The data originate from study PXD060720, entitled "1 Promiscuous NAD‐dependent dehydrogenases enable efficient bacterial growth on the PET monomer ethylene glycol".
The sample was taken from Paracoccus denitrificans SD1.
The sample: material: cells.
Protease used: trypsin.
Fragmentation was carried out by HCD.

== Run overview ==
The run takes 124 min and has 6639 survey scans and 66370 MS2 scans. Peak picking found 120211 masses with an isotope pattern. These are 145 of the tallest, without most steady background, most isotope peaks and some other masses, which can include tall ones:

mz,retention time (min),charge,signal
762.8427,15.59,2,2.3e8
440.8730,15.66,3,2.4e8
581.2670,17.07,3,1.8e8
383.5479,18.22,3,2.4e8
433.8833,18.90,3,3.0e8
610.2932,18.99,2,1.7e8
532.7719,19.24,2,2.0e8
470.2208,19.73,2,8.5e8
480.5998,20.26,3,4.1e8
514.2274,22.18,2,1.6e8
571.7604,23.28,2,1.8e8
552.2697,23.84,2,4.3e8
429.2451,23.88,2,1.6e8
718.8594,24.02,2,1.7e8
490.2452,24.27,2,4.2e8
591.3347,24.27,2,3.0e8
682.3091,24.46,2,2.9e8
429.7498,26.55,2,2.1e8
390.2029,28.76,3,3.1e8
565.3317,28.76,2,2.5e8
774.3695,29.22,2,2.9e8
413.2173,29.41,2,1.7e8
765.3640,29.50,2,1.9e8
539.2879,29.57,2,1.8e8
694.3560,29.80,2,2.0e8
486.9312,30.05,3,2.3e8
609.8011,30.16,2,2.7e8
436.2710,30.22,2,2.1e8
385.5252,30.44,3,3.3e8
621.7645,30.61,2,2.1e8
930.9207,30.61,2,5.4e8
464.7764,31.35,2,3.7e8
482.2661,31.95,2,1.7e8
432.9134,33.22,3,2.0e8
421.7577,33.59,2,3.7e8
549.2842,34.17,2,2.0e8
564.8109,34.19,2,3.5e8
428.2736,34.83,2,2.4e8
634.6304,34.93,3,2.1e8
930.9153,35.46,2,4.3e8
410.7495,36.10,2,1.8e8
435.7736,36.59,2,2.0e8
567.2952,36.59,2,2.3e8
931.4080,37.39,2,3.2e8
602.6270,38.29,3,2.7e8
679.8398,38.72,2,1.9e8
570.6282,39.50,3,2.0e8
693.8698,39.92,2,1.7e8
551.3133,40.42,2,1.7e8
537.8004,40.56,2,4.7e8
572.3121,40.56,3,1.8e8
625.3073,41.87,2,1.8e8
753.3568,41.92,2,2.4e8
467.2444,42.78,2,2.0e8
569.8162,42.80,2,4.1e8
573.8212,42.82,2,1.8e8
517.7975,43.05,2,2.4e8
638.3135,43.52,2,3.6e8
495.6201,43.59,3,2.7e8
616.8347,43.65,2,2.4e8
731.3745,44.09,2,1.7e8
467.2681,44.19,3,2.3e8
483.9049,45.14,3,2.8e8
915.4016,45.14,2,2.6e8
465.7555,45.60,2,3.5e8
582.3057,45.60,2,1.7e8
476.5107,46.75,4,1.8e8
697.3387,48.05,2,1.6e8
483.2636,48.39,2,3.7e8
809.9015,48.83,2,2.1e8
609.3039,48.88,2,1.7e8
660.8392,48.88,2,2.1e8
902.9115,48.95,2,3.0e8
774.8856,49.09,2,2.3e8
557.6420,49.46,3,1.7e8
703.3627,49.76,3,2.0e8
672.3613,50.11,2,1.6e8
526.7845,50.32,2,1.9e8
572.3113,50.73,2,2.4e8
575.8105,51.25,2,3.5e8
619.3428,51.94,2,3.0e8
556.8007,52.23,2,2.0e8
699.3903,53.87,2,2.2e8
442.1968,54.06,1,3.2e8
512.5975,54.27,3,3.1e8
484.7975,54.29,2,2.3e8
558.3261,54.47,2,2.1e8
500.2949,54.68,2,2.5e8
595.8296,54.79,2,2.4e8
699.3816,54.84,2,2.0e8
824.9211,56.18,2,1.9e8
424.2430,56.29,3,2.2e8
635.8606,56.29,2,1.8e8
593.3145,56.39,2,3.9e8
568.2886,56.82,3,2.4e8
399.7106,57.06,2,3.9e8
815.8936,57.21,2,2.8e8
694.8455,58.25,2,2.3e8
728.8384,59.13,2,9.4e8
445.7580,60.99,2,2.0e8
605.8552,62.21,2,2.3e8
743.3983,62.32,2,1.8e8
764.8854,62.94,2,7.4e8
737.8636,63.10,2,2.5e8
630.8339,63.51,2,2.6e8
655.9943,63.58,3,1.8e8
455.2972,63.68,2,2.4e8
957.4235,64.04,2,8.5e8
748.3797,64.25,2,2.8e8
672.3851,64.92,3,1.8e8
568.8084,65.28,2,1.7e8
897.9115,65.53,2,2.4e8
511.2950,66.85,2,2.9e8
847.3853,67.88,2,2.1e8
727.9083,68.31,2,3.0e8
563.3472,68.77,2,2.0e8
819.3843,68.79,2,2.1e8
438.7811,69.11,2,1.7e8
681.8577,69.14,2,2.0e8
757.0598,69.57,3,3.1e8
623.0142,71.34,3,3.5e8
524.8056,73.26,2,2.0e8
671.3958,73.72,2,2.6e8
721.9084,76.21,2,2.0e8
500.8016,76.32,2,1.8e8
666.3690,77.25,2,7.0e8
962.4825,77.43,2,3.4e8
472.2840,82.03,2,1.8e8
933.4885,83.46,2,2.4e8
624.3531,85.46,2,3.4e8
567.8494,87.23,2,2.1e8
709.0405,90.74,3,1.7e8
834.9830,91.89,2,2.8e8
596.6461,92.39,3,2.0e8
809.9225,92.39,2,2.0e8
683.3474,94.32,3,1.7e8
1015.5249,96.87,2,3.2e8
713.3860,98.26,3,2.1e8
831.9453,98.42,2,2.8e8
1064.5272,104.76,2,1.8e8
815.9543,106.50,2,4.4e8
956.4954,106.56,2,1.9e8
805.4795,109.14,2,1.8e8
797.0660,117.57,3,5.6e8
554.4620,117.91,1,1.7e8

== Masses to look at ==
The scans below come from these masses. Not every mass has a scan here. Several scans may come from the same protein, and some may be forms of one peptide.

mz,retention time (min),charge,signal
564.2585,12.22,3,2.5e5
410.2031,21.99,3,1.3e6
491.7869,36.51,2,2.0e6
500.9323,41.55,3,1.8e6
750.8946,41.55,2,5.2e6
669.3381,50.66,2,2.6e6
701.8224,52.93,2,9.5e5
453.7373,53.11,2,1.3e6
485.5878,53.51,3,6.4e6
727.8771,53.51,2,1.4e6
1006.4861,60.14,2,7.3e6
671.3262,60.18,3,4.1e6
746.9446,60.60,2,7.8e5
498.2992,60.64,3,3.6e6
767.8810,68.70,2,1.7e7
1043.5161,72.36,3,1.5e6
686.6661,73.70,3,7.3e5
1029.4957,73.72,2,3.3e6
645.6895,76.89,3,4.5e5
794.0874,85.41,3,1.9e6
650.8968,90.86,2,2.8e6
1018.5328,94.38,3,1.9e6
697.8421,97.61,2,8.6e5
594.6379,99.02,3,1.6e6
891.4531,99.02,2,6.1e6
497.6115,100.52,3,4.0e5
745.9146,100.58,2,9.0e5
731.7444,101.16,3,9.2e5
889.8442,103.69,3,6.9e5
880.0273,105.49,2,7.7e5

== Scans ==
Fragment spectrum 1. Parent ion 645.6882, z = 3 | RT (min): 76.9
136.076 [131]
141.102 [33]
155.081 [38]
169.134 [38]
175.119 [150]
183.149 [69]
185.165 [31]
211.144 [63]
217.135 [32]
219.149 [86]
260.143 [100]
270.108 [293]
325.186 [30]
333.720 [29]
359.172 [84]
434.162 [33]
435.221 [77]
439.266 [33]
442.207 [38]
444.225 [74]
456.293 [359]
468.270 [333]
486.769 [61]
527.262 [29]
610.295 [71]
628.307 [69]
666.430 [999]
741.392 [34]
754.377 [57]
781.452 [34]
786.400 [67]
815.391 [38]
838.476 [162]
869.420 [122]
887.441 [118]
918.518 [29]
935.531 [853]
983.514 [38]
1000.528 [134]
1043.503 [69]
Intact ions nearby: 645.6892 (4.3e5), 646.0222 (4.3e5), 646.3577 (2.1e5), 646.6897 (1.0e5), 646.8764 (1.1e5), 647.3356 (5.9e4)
Match: MKPAPFNTLPGDPLPLAR
P(correct): 99%
Protein: Alpha/beta hydrolase fold protein (Pden_1831, A1B334)
Marked peaks:
155.08  internal PG
175.12  y1
183.15  internal LP-CO
211.14  internal LP
260.14  b2
270.11  internal PGD
333.72  y6^2
359.17  internal PFN
435.22  b8-H2O^2
439.27  y4-NH3
444.23  b8^2
456.29  y4
468.27  y9^2
527.26  internal PAPFN
628.31  internal PAPFNT
666.43  y6
781.45  y7
786.40  b7
838.48  y8
887.44  b8
935.53  y9
1000.53  b9

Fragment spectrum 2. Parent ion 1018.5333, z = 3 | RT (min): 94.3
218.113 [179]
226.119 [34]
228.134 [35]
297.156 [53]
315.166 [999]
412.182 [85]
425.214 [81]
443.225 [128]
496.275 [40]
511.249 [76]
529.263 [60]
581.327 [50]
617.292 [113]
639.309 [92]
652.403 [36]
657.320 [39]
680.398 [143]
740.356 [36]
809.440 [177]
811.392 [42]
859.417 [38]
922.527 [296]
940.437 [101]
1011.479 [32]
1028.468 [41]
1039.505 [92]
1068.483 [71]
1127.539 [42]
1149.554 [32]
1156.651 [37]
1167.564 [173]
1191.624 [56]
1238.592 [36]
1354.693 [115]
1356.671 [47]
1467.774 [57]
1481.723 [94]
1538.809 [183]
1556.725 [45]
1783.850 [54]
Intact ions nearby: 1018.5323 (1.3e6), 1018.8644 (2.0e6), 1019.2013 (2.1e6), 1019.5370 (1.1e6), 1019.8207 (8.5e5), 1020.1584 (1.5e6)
Match: unidentified

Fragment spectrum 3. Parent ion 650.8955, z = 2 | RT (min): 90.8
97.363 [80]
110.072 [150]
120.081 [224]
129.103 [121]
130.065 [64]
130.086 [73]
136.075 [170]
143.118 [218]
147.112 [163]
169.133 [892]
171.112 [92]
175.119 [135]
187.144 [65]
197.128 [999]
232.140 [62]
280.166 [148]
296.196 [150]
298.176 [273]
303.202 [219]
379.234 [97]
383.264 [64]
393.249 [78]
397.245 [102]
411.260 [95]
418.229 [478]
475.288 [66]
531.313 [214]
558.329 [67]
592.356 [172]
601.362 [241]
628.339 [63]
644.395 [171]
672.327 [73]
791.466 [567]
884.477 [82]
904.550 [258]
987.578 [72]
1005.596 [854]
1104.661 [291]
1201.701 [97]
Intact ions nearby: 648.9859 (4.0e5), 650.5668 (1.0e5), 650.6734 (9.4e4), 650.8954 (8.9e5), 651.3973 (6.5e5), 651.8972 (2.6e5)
Match: VPVTIFLIN[Deamidated]GVK
P(correct): 99%
Protein: RNA-binding protein Hfq (hfq, A1B9J4)
Marked peaks:
120.08  imm. F
129.10  y1-H2O
130.09  y1-NH3
147.11  y1
169.13  a2
197.13  b2
280.17  internal PVT-H2O
296.20  b3
298.18  internal PVT
303.20  y3
379.23  b4-H2O
397.25  b4
411.26  internal PVTI
418.23  y4
475.29  internal TIFL
531.31  y5
558.33  internal PVTIF
592.36  y11-H2O^2
601.36  y11^2
644.40  y6
791.47  y7
904.55  y8
987.58  y9-H2O
1005.60  y9
1104.66  y10

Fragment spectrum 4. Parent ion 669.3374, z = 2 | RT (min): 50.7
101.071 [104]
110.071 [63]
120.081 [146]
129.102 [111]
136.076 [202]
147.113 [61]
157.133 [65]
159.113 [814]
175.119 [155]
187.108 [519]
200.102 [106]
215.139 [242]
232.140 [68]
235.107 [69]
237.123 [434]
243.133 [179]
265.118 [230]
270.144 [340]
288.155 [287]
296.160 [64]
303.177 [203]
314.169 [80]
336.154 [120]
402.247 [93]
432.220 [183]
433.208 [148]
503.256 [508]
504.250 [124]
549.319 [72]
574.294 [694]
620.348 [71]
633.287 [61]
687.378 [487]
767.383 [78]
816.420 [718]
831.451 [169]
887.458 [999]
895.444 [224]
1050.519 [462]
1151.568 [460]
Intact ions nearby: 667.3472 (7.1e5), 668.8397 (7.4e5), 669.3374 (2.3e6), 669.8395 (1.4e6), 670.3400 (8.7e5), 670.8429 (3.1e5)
Match: SVTYAELAAEAGR
P(correct): 99%
Protein: AMP-dependent synthetase and ligase (Pden_1292, A1B1K3)
Marked peaks:
136.08  imm. Y
159.11  a2
175.12  y1
187.11  b2
215.14  internal EL-CO
232.14  y2
235.11  internal YA
237.12  internal TY-CO
243.13  internal EL
265.12  internal TY
270.14  b3-H2O
288.16  b3
296.16  internal AEL-H2O
303.18  y3
314.17  internal AEL
336.15  internal TYA
432.22  y4
433.21  b4-H2O
503.26  y5
504.25  b5-H2O
574.29  y6
633.29  b6-H2O
687.38  y7
816.42  y8
887.46  y9
1050.52  y10
1151.57  y11

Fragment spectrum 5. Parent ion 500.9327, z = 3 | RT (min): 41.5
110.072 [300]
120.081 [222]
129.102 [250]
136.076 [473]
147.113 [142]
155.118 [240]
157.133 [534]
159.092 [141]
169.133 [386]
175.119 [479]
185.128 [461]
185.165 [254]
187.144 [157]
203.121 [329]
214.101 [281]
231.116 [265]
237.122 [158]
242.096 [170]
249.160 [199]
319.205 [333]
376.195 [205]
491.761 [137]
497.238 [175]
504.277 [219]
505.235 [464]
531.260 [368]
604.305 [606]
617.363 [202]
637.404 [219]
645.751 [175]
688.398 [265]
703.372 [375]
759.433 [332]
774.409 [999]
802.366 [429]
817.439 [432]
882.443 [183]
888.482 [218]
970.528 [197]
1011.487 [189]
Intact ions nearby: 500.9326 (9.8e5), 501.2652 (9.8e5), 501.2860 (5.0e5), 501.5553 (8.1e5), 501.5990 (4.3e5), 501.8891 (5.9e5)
Match: VMATQPVAVVENSR
P(correct): 99%
Protein: Colicin V production protein (Pden_3940, A1B912)
Marked peaks:
175.12  y1
203.12  a2
231.12  b2
376.20  y3
505.24  y4
531.26  b5
604.31  y5
703.37  y6
774.41  y7
970.53  y9
Another precursor seems to contribute: LAEAIDLTR (2+), giving b2 185.13, y4 504.28, y5 617.36, y6 688.40, y7 817.44, y8 888.48

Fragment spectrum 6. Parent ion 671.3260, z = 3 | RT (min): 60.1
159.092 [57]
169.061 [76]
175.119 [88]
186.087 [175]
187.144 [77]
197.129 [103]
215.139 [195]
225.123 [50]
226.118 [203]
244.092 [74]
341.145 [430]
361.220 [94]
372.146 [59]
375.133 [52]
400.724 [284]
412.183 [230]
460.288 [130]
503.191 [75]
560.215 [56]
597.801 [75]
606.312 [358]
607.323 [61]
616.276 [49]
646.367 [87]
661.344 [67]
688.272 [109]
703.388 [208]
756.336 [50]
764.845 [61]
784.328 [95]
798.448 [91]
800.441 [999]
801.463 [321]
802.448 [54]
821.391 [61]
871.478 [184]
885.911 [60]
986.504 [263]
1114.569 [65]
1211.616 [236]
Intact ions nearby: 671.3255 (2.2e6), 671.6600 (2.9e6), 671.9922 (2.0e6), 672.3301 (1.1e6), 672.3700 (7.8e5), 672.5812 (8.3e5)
Match: GQMDQQIPQDAPGWVVSR
P(correct): 99%
Protein: Colicin V production protein (Pden_3940, A1B912)
Marked peaks:
159.09  imm. W
169.06  b2-NH3
175.12  y1
186.09  b2
226.12  internal PQ
244.09  internal DQ
341.15  internal PQD
361.22  y3
375.13  internal QMD
400.72  y7^2
412.18  internal PQDA
460.29  y4
503.19  internal QMDQ
560.22  b5
597.80  y11-NH3^2
606.31  y11^2
646.37  y5
688.27  b6
703.39  y6
784.33  b7-NH3
800.44  y7
871.48  y8
986.50  y9
1114.57  y10
1211.62  y11

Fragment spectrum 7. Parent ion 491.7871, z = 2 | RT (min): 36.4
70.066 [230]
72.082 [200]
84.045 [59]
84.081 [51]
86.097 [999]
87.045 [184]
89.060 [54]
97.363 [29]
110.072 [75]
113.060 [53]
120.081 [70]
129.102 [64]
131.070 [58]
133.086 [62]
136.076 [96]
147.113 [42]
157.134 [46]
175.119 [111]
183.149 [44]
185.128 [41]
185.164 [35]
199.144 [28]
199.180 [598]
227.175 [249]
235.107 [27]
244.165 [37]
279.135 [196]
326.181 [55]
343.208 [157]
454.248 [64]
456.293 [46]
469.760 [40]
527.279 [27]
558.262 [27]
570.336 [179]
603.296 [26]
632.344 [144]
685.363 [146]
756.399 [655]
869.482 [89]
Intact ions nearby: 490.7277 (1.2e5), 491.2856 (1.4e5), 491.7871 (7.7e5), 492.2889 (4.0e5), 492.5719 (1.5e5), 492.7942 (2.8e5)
Match: LLADNLPAR
P(correct): 99%
Protein: AMP-dependent synthetase and ligase (Pden_1292, A1B1K3)
Marked peaks:
70.07  imm. P
86.10  imm. L/I
157.13  internal LA-CO
175.12  y1
185.13  internal LA
199.18  a2
227.18  b2
326.18  y3-NH3
343.21  y3
456.29  y4
527.28  b5
570.34  y5
685.36  y6
756.40  y7
869.48  y8

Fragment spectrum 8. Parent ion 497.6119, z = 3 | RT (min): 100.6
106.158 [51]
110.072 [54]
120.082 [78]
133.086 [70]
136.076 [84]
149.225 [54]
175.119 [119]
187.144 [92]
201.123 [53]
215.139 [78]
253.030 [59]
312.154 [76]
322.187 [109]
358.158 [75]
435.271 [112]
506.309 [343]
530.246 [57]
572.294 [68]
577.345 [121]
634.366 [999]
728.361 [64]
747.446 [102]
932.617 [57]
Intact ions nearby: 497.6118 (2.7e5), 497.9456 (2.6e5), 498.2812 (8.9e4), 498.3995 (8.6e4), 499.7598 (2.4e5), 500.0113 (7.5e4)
Match: ITDLEATLGAALFR
P(correct): 99%
Protein: Transcriptional regulator, LysR family (Pden_0327, A1AYU7)
Marked peaks:
120.08  imm. F
175.12  y1
187.14  a2
215.14  b2
312.15  b3-H2O
322.19  y2
358.16  internal DLE
435.27  y3
506.31  y4
572.29  b5
577.35  y5
634.37  y6
747.45  y7

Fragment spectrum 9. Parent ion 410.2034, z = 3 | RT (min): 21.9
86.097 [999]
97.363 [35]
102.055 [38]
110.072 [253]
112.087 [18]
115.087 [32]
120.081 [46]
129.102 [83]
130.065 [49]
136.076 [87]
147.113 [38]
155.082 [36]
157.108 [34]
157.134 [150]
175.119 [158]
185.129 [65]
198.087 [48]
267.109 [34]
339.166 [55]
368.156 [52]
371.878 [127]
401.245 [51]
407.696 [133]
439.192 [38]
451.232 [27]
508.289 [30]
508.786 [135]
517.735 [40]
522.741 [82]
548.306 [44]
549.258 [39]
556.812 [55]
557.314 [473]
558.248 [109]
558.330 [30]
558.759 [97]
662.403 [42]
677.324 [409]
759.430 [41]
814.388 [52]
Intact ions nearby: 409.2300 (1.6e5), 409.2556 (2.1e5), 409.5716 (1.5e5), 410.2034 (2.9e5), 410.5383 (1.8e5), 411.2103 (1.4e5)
Match: IATEHPEFER
P(correct): 99%
Protein: RNA pyrophosphohydrolase (rppH, A1B502)
Marked peaks:
86.10  imm. L/I
102.06  imm. E
110.07  imm. H
112.09  imm. R-NH3
120.08  imm. F
157.11  y1-H2O
157.13  a2
175.12  y1
185.13  b2
267.11  internal EH
339.17  y5^2
368.16  internal TEH
407.70  y6^2
439.19  internal ATEH
451.23  y3
522.74  y8^2
549.26  y9-H2O^2
677.32  y5
814.39  y6

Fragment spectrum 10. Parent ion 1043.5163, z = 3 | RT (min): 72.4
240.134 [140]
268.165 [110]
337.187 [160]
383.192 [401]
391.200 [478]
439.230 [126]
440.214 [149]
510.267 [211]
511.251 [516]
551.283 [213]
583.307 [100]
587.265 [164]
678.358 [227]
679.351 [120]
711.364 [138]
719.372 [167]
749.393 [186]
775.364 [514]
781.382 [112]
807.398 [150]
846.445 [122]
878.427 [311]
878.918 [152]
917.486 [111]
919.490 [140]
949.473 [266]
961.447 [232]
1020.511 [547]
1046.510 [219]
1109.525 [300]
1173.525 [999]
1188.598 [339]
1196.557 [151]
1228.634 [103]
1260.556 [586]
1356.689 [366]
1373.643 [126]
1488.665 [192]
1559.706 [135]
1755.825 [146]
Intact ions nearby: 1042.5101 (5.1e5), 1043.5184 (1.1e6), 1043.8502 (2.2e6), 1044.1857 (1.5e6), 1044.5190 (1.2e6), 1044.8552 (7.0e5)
Match: unassigned

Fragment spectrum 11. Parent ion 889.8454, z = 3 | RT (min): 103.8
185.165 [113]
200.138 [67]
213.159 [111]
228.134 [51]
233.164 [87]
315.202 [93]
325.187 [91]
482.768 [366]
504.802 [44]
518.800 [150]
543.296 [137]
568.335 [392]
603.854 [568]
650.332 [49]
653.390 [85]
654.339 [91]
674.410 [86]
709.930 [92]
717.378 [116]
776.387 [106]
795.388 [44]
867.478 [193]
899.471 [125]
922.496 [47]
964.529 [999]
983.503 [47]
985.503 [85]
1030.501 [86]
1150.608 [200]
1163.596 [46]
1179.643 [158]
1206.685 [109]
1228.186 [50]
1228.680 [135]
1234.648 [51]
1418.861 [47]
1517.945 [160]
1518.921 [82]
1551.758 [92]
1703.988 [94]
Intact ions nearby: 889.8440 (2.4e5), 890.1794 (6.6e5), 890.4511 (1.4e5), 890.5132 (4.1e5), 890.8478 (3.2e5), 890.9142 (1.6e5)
Match: VLPGFGTRPLPIVAVWPPVQPMPAK
P(correct): 90%
Protein: Transcriptional regulator, LysR family (Pden_0327, A1AYU7)
Marked peaks:
185.17  a2
200.14  y2-H2O
213.16  b2
228.13  internal VQ
315.20  y3
325.19  internal PVQ
482.77  y9^2
543.30  y5
568.34  b11^2
650.33  internal PPVQPM
674.41  b13^2
709.93  b14^2
867.48  y8
964.53  y9
1150.61  y10
1228.19  y23^2
1228.68  y23^2 isotope
1418.86  b14
1703.99  b16

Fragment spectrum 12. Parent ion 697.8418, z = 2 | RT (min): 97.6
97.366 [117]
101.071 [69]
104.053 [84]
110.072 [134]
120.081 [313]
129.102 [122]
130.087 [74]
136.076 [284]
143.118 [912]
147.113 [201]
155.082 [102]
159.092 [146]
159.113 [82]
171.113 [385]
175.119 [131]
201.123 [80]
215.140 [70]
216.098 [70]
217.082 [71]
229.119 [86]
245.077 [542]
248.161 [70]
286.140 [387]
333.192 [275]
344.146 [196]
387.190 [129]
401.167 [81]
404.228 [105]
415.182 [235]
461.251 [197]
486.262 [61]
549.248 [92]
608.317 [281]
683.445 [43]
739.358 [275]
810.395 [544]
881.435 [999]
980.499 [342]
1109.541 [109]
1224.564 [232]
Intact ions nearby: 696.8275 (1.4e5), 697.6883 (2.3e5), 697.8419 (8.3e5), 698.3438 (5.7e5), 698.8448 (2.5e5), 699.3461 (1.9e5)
Match: GIDEVAAMFGAWK
P(correct): 99%
Protein: AMP-dependent synthetase and ligase (Pden_1292, A1B1K3)
Marked peaks:
104.05  imm. M
120.08  imm. F
129.10  y1-H2O
130.09  y1-NH3
143.12  a2
147.11  y1
159.09  imm. W
171.11  b2
201.12  internal ID-CO
217.08  internal DE-CO
229.12  internal ID
245.08  internal DE
286.14  b3
333.19  y2
344.15  internal DEV
387.19  a4
404.23  y3
415.18  b4
461.25  y4
608.32  y5
739.36  y6
810.40  y7
881.44  y8
980.50  y9
1109.54  y10
1224.56  y11

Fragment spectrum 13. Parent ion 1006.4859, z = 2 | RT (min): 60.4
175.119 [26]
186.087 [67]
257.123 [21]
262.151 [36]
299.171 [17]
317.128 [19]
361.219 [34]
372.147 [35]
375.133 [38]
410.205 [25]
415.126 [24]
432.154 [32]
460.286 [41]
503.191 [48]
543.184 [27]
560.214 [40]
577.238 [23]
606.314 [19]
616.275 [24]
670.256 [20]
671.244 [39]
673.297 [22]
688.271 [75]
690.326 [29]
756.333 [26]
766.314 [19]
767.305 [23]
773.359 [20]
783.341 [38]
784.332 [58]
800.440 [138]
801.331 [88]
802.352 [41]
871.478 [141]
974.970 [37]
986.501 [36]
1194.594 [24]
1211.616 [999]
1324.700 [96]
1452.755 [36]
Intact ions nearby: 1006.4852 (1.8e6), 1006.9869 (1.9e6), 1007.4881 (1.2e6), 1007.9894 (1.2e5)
The same neutral mass as scan 6, at another charge and at about the same time. Recurring here: that scan's y1, y3, y4, y7, y8, y9, y11 and y11^2.
Match: GQMDQQIPQDAPGWVVSR
P(correct): 99%
Protein: Colicin V production protein (Pden_3940, A1B912)
Marked peaks:
175.12  y1
186.09  b2
257.12  internal QQ
262.15  y2
317.13  b3
361.22  y3
375.13  internal QMD
415.13  b4-NH3
432.15  b4
460.29  y4
503.19  internal QMDQ
543.18  b5-NH3
560.21  b5
606.31  y11^2
670.26  b6-H2O
671.24  b6-NH3
688.27  b6
783.34  b7-H2O
784.33  b7-NH3
800.44  y7
871.48  y8
986.50  y9
1194.59  y11-NH3
1211.62  y11
1324.70  y12
1452.76  y13

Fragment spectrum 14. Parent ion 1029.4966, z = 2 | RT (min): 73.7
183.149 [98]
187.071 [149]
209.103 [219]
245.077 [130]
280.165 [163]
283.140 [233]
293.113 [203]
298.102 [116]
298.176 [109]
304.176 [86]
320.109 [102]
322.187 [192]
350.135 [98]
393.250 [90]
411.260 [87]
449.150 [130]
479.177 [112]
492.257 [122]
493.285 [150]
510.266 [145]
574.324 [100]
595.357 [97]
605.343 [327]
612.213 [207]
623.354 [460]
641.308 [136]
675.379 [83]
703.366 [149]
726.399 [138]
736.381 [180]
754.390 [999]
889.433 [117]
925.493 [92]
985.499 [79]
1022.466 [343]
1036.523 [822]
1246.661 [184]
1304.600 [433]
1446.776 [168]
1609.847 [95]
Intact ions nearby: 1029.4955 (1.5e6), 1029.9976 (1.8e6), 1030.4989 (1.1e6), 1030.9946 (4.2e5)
Match: HAISTIMPGQPISLYEGED
P(correct): 99%
Protein: RNA-binding protein Hfq (hfq, A1B9J4)
Marked peaks:
187.07  internal EG
209.10  b2
245.08  y2-H2O
280.17  internal PIS-H2O
283.14  internal PGQ
293.11  internal YE
298.18  internal PIS
304.18  b3-H2O
320.11  y3
322.19  b3
350.14  internal YEG
411.26  internal PISL
449.15  y4
479.18  internal YEGE
492.26  b5-H2O
510.27  b5
574.32  internal PISLY
595.36  a6
605.34  b6-H2O
612.21  y5
623.35  b6
703.37  internal PISLYE
726.40  a7
736.38  b7-H2O
754.39  b7
1022.47  y9
1036.52  b10
1246.66  b12
1304.60  y12
1446.78  b14
1609.85  b15

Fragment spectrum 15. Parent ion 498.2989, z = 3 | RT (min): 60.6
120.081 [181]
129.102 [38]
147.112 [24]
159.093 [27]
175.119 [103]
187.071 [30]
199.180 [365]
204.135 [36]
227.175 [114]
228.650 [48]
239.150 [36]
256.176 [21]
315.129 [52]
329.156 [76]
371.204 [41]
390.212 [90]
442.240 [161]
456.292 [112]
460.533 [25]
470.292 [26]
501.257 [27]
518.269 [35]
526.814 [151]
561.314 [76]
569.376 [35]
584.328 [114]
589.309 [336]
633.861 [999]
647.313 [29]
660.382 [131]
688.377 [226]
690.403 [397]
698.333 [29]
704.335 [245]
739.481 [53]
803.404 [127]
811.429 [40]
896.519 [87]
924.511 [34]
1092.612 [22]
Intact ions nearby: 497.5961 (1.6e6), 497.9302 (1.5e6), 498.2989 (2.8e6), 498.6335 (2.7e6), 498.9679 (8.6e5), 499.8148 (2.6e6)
Match: LLVDRPTELPALR
P(correct): 99%
Protein: AMP-dependent synthetase and ligase (Pden_1292, A1B1K3)
Marked peaks:
175.12  y1
199.18  a2
227.18  b2
228.65  y4^2
371.20  internal VDR
456.29  y4
526.81  y9^2
569.38  y5
584.33  y10^2
633.86  y11^2
690.40  y12^2
896.52  y8
924.51  b8
Another precursor seems to contribute: RGDIFVVGEQWGK (3+), giving y1 147.11, y2 204.14, b3 329.16, y3 390.21, b4 442.24, y4 518.27, b5 589.31, y5 647.31, b6 688.38, y6 704.34, y7 803.40

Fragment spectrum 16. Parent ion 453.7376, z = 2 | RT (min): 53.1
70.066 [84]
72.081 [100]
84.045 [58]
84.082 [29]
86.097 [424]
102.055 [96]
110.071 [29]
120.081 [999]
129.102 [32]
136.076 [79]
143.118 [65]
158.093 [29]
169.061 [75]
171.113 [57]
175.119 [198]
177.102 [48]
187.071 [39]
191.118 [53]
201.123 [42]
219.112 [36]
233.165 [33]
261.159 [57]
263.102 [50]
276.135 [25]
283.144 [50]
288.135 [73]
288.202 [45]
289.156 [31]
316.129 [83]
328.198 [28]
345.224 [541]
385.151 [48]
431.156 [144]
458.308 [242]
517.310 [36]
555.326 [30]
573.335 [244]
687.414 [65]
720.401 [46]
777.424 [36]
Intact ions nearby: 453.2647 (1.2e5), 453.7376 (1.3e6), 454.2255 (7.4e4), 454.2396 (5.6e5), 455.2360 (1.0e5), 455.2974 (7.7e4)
Match: EGFDIGIR
P(correct): 75%
Alternatives: EGFDLGIR (prob. 25%)
These differ only by I and L, which have the same mass.
Protein: Transcriptional regulator, LysR family (Pden_0327, A1AYU7)
Marked peaks for the leading candidate:
84.05  imm. E-H2O
86.10  imm. L/I
102.06  a1
120.08  imm. F
143.12  internal IG-CO
158.09  y1-NH3
169.06  b2-H2O
171.11  internal IG
175.12  y1
187.07  b2
263.10  internal FD
288.20  y2
316.13  b3-H2O
328.20  y3-NH3
345.22  y3
431.16  b4-H2O
458.31  y4
555.33  y5-H2O
573.34  y5
720.40  y6
777.42  y7

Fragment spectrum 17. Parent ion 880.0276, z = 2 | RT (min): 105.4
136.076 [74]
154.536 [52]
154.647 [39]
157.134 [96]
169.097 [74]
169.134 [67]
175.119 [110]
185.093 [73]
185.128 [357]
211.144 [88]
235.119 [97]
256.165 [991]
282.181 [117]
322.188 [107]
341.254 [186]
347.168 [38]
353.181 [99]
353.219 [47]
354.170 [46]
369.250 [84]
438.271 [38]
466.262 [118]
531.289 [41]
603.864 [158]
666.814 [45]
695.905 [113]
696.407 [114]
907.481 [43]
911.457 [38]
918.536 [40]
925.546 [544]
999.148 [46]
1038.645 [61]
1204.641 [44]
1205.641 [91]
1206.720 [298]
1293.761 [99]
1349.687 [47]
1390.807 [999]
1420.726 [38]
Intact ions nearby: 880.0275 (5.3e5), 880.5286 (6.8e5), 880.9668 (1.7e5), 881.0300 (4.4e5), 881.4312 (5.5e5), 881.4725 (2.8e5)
Match: LAALPSPALPALIALGDR
P(correct): 99%
Protein: Alpha/beta hydrolase fold protein (Pden_1831, A1B334)
Marked peaks:
157.13  a2
169.10  internal PA
175.12  y1
185.09  internal PS
185.13  b2
211.14  internal LP
256.17  b3
282.18  internal ALP
341.25  a4
347.17  y3
353.18  internal PSPA
353.22  internal AALP
369.25  b4
531.29  y5
603.86  y12^2
695.91  y14^2
696.41  y14^2 isotope
925.55  y9
1206.72  y12
1293.76  y13
1390.81  y14

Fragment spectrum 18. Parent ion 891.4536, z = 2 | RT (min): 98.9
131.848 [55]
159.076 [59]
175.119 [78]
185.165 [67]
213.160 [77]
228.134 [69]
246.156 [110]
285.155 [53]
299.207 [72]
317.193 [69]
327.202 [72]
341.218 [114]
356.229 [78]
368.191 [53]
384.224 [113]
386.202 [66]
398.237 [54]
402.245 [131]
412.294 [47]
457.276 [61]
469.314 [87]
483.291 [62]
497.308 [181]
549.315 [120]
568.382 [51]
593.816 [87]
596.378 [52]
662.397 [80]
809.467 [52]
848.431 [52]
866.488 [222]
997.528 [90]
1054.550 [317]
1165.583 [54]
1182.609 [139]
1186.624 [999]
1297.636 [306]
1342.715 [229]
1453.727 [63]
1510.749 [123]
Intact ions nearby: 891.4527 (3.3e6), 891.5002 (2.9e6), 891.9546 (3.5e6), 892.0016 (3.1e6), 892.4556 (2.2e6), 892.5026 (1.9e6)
Match: SALGGVDQGMGFLFGVAR
P(correct): 99%
Protein: Colicin V production protein (Pden_3940, A1B912)
Marked peaks:
159.08  b2
175.12  y1
228.13  internal LGG
246.16  y2
327.20  internal LGGV
368.19  b5-H2O
386.20  b5
402.25  y4
549.32  y5
662.40  y6
809.47  y7
866.49  y8
997.53  y9
1054.55  y10
1165.58  y11-NH3
1182.61  y11
1297.64  y12
1453.73  y14
1510.75  y15
Another precursor seems to contribute: IVAGVGVPQLTAIMDAAR (2+), giving b2 213.16, y3 317.19, b4 341.22, b6 497.31, b7 596.38, y8 848.43, y11 1186.62, y13 1342.72

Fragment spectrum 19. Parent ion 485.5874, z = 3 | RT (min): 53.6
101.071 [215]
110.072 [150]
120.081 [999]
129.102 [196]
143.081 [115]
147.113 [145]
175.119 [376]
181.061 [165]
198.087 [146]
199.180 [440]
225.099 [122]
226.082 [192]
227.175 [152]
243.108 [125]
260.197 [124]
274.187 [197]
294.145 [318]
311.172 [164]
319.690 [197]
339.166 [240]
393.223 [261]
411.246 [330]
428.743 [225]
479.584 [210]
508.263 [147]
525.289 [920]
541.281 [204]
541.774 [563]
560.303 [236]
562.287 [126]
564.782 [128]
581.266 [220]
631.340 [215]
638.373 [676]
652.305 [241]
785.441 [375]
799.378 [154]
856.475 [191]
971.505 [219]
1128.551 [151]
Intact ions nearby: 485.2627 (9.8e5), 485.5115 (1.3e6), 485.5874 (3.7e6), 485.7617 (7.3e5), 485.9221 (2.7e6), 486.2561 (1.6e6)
Match: QNLQDAFLNHVR
P(correct): 99%
Protein: RNA-binding protein Hfq (hfq, A1B9J4)
Marked peaks:
101.07  a1
110.07  imm. H
120.08  imm. F
175.12  y1
225.10  b2-H2O
226.08  b2-NH3
243.11  b2
274.19  y2
319.69  y5^2
339.17  b3-NH3
393.22  y6^2
411.25  y3
428.74  y7^2
479.58  precursor-H2O^3
508.26  y4-NH3
525.29  y4
541.28  y9-H2O^2
541.77  y9-NH3^2
581.27  b5-H2O
638.37  y5
652.31  b6-H2O
785.44  y6
799.38  b7-H2O
856.48  y7
971.51  y8

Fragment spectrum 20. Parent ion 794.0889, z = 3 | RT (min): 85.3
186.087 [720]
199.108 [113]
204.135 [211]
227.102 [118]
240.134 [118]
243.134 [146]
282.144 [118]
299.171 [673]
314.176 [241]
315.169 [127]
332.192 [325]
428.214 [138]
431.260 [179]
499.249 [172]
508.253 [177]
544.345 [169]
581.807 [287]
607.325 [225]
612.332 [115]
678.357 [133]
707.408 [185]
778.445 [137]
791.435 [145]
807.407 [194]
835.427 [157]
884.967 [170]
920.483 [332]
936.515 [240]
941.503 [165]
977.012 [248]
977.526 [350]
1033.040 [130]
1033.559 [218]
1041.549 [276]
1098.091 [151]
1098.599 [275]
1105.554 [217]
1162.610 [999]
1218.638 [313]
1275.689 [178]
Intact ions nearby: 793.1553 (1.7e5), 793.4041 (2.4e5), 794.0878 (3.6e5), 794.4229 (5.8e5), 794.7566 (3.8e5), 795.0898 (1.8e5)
Match: NALEALVGEHALPEGTAYLVQGK
P(correct): 99%
Protein: AMP-dependent synthetase and ligase (Pden_1292, A1B1K3)
Marked peaks:
186.09  b2
199.11  internal PE-CO
204.14  y2
227.10  internal PE
243.13  internal LE
282.14  b3-NH3
299.17  b3
315.17  y3-NH3
332.19  y3
428.21  b4
431.26  y4
499.25  b5
544.35  y5
581.81  y11^2
612.33  b6
707.41  y6
778.45  y7
835.43  y16^2
884.97  y17^2
936.52  y9
941.50  y18^2
977.01  y19^2
1033.04  y20-NH3^2
1041.55  y20^2
1098.09  y21^2
1098.60  y21^2 isotope
1105.55  b11
1162.61  y11
1218.64  b12
1275.69  y12

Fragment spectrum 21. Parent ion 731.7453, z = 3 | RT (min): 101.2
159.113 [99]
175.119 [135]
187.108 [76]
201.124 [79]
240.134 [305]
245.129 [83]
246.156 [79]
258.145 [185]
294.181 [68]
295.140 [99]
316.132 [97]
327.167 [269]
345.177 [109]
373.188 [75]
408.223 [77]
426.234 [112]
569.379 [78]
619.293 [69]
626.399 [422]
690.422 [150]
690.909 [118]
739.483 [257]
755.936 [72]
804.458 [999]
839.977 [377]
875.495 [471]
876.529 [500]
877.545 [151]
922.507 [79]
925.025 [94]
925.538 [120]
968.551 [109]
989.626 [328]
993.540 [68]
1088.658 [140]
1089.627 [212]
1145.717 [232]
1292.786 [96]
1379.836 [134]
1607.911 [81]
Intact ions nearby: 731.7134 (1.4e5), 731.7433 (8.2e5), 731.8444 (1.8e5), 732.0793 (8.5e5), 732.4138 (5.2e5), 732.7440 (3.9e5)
Match: GSLSVAAPMSFGVLHLGPIIAR
P(correct): 99%
Protein: Transcriptional regulator, LysR family (Pden_0327, A1AYU7)
Marked peaks:
159.11  internal SV-CO
175.12  y1
187.11  internal SV
201.12  internal SL
240.13  b3-H2O
246.16  y2
258.15  b3
316.13  internal PMS
327.17  b4-H2O
345.18  b4
426.23  b5-H2O
569.38  y5
619.29  internal PMSFGV
626.40  y6
739.48  y7
755.94  y14^2
804.46  y15^2
839.98  y16^2
875.50  y17^2
925.03  y18^2
968.55  y19^2
989.63  y9
1145.72  y11
1292.79  y12
1607.91  y15

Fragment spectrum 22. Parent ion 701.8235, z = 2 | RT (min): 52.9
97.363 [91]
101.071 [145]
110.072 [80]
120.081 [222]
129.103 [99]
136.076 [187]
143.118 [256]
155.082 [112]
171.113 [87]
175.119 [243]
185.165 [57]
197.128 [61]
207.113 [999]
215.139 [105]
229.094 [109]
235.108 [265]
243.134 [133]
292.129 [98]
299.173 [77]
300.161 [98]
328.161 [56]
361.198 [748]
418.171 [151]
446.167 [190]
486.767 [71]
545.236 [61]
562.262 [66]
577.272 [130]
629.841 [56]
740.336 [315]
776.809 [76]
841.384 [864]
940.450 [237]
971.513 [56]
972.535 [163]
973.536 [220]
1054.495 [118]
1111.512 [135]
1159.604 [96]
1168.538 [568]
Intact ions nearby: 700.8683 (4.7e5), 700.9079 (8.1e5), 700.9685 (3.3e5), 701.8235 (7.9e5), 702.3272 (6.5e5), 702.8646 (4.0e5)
Match: SFGGNVTYTDWR
P(correct): 99%
Protein: Creatinase (Pden_1018, A1B0T5)
Marked peaks:
120.08  imm. F
136.08  imm. Y
175.12  y1
207.11  a2
229.09  internal GGN
235.11  b2
292.13  b3
328.16  internal GGNV
361.20  y2
446.17  b5-NH3
545.24  b6-NH3
562.26  b6
577.27  y4
740.34  y5
841.38  y6
940.45  y7
1054.50  y8
1111.51  y9
1168.54  y10

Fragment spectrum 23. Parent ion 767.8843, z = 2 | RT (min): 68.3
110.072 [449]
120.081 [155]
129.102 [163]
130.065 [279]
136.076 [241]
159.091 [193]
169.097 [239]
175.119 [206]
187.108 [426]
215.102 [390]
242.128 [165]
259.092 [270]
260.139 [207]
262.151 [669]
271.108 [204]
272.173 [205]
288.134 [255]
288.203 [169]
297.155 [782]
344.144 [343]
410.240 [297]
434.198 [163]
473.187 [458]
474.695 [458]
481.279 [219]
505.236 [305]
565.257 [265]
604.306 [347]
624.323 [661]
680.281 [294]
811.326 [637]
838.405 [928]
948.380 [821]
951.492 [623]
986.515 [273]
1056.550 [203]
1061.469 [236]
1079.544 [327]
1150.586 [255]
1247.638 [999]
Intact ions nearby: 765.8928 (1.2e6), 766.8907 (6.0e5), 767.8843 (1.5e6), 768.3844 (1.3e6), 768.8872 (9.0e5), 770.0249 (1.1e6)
Match: WTPAQLAYVAGDSR
P(correct): 99%
Protein: AMP-dependent synthetase and ligase (Pden_1292, A1B1K3)
Marked peaks:
136.08  imm. Y
159.09  imm. W
169.10  internal PA
175.12  y1
260.14  a2
262.15  y2
288.13  b2
297.16  internal PAQ
410.24  internal PAQL
434.20  y4
481.28  internal PAQLA
505.24  y5
604.31  y6
624.32  y12^2
838.41  y8
951.49  y9
1079.54  y10
1150.59  y11
1247.64  y12

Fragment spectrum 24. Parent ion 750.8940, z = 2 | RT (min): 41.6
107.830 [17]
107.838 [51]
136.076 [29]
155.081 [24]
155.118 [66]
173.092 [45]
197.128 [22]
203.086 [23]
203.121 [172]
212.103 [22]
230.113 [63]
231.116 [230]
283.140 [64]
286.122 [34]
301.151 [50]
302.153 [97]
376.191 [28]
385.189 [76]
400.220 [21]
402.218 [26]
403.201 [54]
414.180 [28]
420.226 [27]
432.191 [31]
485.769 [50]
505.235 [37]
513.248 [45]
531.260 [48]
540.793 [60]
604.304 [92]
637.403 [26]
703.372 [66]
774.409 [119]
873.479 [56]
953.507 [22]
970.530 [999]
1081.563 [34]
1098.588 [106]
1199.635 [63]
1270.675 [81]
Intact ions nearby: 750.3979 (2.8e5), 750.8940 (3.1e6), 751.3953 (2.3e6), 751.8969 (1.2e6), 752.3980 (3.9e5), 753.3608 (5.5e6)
Same neutral mass as scan 5, in a different charge state and at about the same time. Shared peaks include that scan's b2, b5, y3, y4, y5, y6, y7 and y9.
Match: VMATQPVAVVENSR
P(correct): 99%
Protein: Colicin V production protein (Pden_3940, A1B912)
Marked peaks:
155.08  internal AT-H2O
173.09  internal AT
197.13  internal PV
203.09  internal MA
203.12  a2
212.10  internal TQ-H2O
230.11  internal TQ
231.12  b2
283.14  internal ATQ-H2O
301.15  internal ATQ
302.15  b3
376.19  y3
385.19  b4-H2O
403.20  b4
432.19  internal MATQ
485.77  y9^2
505.24  y4
513.25  b5-H2O
531.26  b5
540.79  y10-H2O^2
604.30  y5
703.37  y6
774.41  y7
873.48  y8
953.51  y9-NH3
970.53  y9
1081.56  y10-NH3
1098.59  y10
1199.64  y11
1270.68  y12

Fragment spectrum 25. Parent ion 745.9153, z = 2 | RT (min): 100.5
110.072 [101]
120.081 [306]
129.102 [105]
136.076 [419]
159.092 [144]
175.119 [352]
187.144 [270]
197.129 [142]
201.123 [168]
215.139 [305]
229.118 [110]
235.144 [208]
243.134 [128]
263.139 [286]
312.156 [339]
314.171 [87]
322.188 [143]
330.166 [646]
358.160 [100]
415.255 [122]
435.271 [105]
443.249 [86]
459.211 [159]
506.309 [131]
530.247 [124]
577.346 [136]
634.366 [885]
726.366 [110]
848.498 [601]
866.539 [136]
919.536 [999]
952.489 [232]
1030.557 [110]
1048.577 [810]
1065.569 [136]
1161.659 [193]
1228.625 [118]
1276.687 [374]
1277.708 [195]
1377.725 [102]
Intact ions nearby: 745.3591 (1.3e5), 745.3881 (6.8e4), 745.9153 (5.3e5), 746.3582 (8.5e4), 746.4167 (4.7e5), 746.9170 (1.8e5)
The same neutral mass as scan 8, at another charge and at about the same time. The peaks in common include that scan's b2, y1, y2, y3, y4, y5 and y6.
Match: ITDLEATLGAALFR
P(correct): 99%
Protein: Transcriptional regulator, LysR family (Pden_0327, A1AYU7)
Marked peaks:
120.08  imm. F
175.12  y1
187.14  a2
197.13  b2-H2O
201.12  internal DL-CO
215.14  b2
229.12  internal DL
243.13  internal LE
312.16  b3-H2O
314.17  internal LEA
322.19  y2
330.17  b3
358.16  internal DLE
415.26  a4
435.27  y3
443.25  b4
459.21  internal TDLE
506.31  y4
577.35  y5
634.37  y6
726.37  b7-H2O
848.50  y8
919.54  y9
1048.58  y10
1161.66  y11
1276.69  y12
1377.73  y13

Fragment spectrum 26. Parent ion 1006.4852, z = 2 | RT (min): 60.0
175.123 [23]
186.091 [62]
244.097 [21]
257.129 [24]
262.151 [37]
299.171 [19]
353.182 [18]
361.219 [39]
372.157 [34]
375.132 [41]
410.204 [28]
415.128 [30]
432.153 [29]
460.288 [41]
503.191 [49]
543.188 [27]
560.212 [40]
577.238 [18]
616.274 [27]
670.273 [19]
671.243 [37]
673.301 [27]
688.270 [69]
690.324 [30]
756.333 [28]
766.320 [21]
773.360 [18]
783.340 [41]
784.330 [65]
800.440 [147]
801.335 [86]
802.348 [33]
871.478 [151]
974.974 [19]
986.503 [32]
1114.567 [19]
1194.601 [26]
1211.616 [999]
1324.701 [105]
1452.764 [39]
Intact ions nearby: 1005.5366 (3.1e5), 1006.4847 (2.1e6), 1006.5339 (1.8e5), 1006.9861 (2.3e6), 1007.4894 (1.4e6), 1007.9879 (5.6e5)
The same neutral mass as scan 6, at another charge and at about the same time. The peaks in common include scan 6's b6, y3, y4, y7, y8, y9, y10 and y11.
Match: GQMDQQIPQDAPGWVVSR
P(correct): 99%
Protein: Colicin V production protein (Pden_3940, A1B912)
Marked peaks:
262.15  y2
361.22  y3
375.13  internal QMD
415.13  b4-NH3
432.15  b4
460.29  y4
503.19  internal QMDQ
543.19  b5-NH3
560.21  b5
671.24  b6-NH3
688.27  b6
783.34  b7-H2O
784.33  b7-NH3
800.44  y7
871.48  y8
986.50  y9
1114.57  y10
1194.60  y11-NH3
1211.62  y11
1324.70  y12
1452.76  y13

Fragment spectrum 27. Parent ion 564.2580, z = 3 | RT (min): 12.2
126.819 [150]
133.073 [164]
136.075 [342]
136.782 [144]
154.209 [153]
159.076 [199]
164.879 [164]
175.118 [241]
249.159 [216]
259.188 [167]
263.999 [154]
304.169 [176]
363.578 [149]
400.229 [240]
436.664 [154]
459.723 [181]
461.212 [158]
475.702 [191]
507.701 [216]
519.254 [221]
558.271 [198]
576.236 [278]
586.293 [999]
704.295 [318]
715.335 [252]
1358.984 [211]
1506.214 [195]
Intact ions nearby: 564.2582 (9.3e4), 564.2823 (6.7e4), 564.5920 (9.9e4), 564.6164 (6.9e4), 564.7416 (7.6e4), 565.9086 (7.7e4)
Match: unassigned

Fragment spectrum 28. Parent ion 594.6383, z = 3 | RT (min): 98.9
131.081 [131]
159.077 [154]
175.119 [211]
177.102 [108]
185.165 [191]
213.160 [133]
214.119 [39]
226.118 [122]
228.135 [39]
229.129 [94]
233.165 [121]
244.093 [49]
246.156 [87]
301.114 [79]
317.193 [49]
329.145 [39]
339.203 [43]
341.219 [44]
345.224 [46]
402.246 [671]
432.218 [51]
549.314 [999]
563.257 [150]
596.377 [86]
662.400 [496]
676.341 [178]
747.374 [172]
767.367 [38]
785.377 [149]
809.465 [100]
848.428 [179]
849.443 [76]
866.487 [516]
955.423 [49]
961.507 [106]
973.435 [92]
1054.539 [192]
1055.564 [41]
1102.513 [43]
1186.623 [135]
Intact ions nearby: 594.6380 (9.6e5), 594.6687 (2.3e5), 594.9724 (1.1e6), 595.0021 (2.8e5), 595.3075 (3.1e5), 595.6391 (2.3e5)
The same neutral mass as scan 18, in a different charge state and at about the same time. The peaks in common include that scan's y1, y2, y4, y5, y6, y7, y8 and y10.
Match: SALGGVDQGMGFLFGVAR
P(correct): 99%
Protein: Colicin V production protein (Pden_3940, A1B912)
Marked peaks:
131.08  a2
159.08  b2
175.12  y1
214.12  internal GGV
228.14  internal LGG
229.13  y2-NH3
244.09  internal DQ
246.16  y2
301.11  internal DQG
329.15  internal GGVD
345.22  y3
402.25  y4
549.31  y5
662.40  y6
767.37  b9-H2O
785.38  b9
809.47  y7
866.49  y8
955.42  b11-H2O
973.44  b11
1054.54  y10
Another precursor seems to contribute: IVAGVGVPQLTAIMDAAR (3+), giving b2 213.16, y3 317.19, b4 341.22, y4 432.22, y5 563.26, b7 596.38, y6 676.34, y8 848.43, y9 961.51, y11 1186.62

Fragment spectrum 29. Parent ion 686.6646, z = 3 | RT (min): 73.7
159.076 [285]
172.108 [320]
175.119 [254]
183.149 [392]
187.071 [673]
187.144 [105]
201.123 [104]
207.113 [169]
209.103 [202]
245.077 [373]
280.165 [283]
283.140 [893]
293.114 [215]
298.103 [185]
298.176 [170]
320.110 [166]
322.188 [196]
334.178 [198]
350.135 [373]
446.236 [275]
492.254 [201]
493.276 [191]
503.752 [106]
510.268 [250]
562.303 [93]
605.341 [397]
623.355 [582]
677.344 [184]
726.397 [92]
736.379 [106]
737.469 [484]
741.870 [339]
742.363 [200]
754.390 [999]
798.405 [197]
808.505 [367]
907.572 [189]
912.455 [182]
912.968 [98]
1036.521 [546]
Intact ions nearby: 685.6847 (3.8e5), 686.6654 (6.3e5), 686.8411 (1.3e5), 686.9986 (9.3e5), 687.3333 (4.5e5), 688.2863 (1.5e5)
The same neutral mass as scan 14, at another charge and at about the same time. Shared peaks include scan 14's b2, b3, b5, b6, b7, b10 and y3.
Match: HAISTIMPGQPISLYEGED
P(correct): 90%
Protein: RNA-binding protein Hfq (hfq, A1B9J4)
Marked peaks:
209.10  b2
245.08  y2-H2O
280.17  internal PIS-H2O
283.14  internal PGQ
298.18  internal PIS
320.11  y3
322.19  b3
350.14  internal YEG
492.25  b5-H2O
493.28  internal PGQPI
510.27  b5
605.34  b6-H2O
623.36  b6
726.40  a7
736.38  b7-H2O
754.39  b7
1036.52  b10

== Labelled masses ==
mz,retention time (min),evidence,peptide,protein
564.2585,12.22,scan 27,unassigned,-
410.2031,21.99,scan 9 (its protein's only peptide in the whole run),IATEHPEFER,rppH (rests on one peptide)
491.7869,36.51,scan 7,LLADNLPAR,AMP-dependent synthetase and ligase (A1B1K3)
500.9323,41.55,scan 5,VMATQPVAVVENSR,Colicin V production protein (A1B912)
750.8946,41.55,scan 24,VMATQPVAVVENSR,Colicin V production protein (A1B912)
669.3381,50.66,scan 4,SVTYAELAAEAGR,AMP-dependent synthetase and ligase (A1B1K3)
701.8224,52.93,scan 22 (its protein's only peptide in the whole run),SFGGNVTYTDWR,Creatinase (A1B0T5) (rests on one peptide)
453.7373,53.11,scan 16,EGFDIGIR (I or L uncertain),"Transcriptional regulator, LysR family (A1AYU7)"
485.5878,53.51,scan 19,QNLQDAFLNHVR,hfq
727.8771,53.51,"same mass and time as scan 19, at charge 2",QNLQDAFLNHVR,hfq
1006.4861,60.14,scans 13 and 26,GQMDQQIPQDAPGWVVSR,Colicin V production protein (A1B912)
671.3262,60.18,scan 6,GQMDQQIPQDAPGWVVSR,Colicin V production protein (A1B912)
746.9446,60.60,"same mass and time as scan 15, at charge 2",LLVDRPTELPALR,AMP-dependent synthetase and ligase (A1B1K3)
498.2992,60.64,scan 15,LLVDRPTELPALR,AMP-dependent synthetase and ligase (A1B1K3)
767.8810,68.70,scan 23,WTPAQLAYVAGDSR,AMP-dependent synthetase and ligase (A1B1K3)
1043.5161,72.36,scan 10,unassigned,-
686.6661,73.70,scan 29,HAISTIMPGQPISLYEGED,hfq
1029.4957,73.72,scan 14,HAISTIMPGQPISLYEGED,hfq
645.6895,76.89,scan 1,MKPAPFNTLPGDPLPLAR,Alpha/beta hydrolase fold protein (A1B334)
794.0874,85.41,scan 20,NALEALVGEHALPEGTAYLVQGK,AMP-dependent synthetase and ligase (A1B1K3)
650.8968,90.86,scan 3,VPVTIFLIN[Deamidated]GVK,hfq
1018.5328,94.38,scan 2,unassigned,-
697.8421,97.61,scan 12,GIDEVAAMFGAWK,AMP-dependent synthetase and ligase (A1B1K3)
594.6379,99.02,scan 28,SALGGVDQGMGFLFGVAR,Colicin V production protein (A1B912)
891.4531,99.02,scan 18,SALGGVDQGMGFLFGVAR,Colicin V production protein (A1B912)
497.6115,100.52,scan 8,ITDLEATLGAALFR,"Transcriptional regulator, LysR family (A1AYU7)"
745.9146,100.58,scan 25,ITDLEATLGAALFR,"Transcriptional regulator, LysR family (A1AYU7)"
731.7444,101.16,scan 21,GSLSVAAPMSFGVLHLGPIIAR,"Transcriptional regulator, LysR family (A1AYU7)"
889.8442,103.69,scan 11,VLPGFGTRPLPIVAVWPPVQPMPAK,"Transcriptional regulator, LysR family (A1AYU7)"
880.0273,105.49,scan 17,LAALPSPALPALIALGDR,Alpha/beta hydrolase fold protein (A1B334)

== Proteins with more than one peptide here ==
- Scans 1 and 17: 2 peptides of Alpha/beta hydrolase fold protein (Pden_1831, A1B334). These scans cover residues 1-18 and 241-258 of its 314 residues.
- Scans 3, 14, 19 and 29: 3 peptides of RNA-binding protein Hfq (hfq, A1B9J4). These scans cover residues 6-17, 21-32 and 59-77 of its 77 residues.
- Scans 4, 7, 12, 15, 20 and 23: 6 peptides of AMP-dependent synthetase and ligase (Pden_1292, A1B1K3). These scans cover residues 12-20, 32-44, 67-79, 91-104, 113-135 and 268-280 of its 523 residues.
- Scans 5, 6, 13, 18, 24, 26 and 28: 3 peptides of Colicin V production protein (Pden_3940, A1B912). These scans cover residues 102-119, 134-147 and 157-174 of its 203 residues.
- Scans 8, 11, 16, 21 and 25: 4 peptides of Transcriptional regulator, LysR family (Pden_0327, A1AYU7). These scans cover residues 38-51, 96-117, 141-148 and 260-284 of its 324 residues.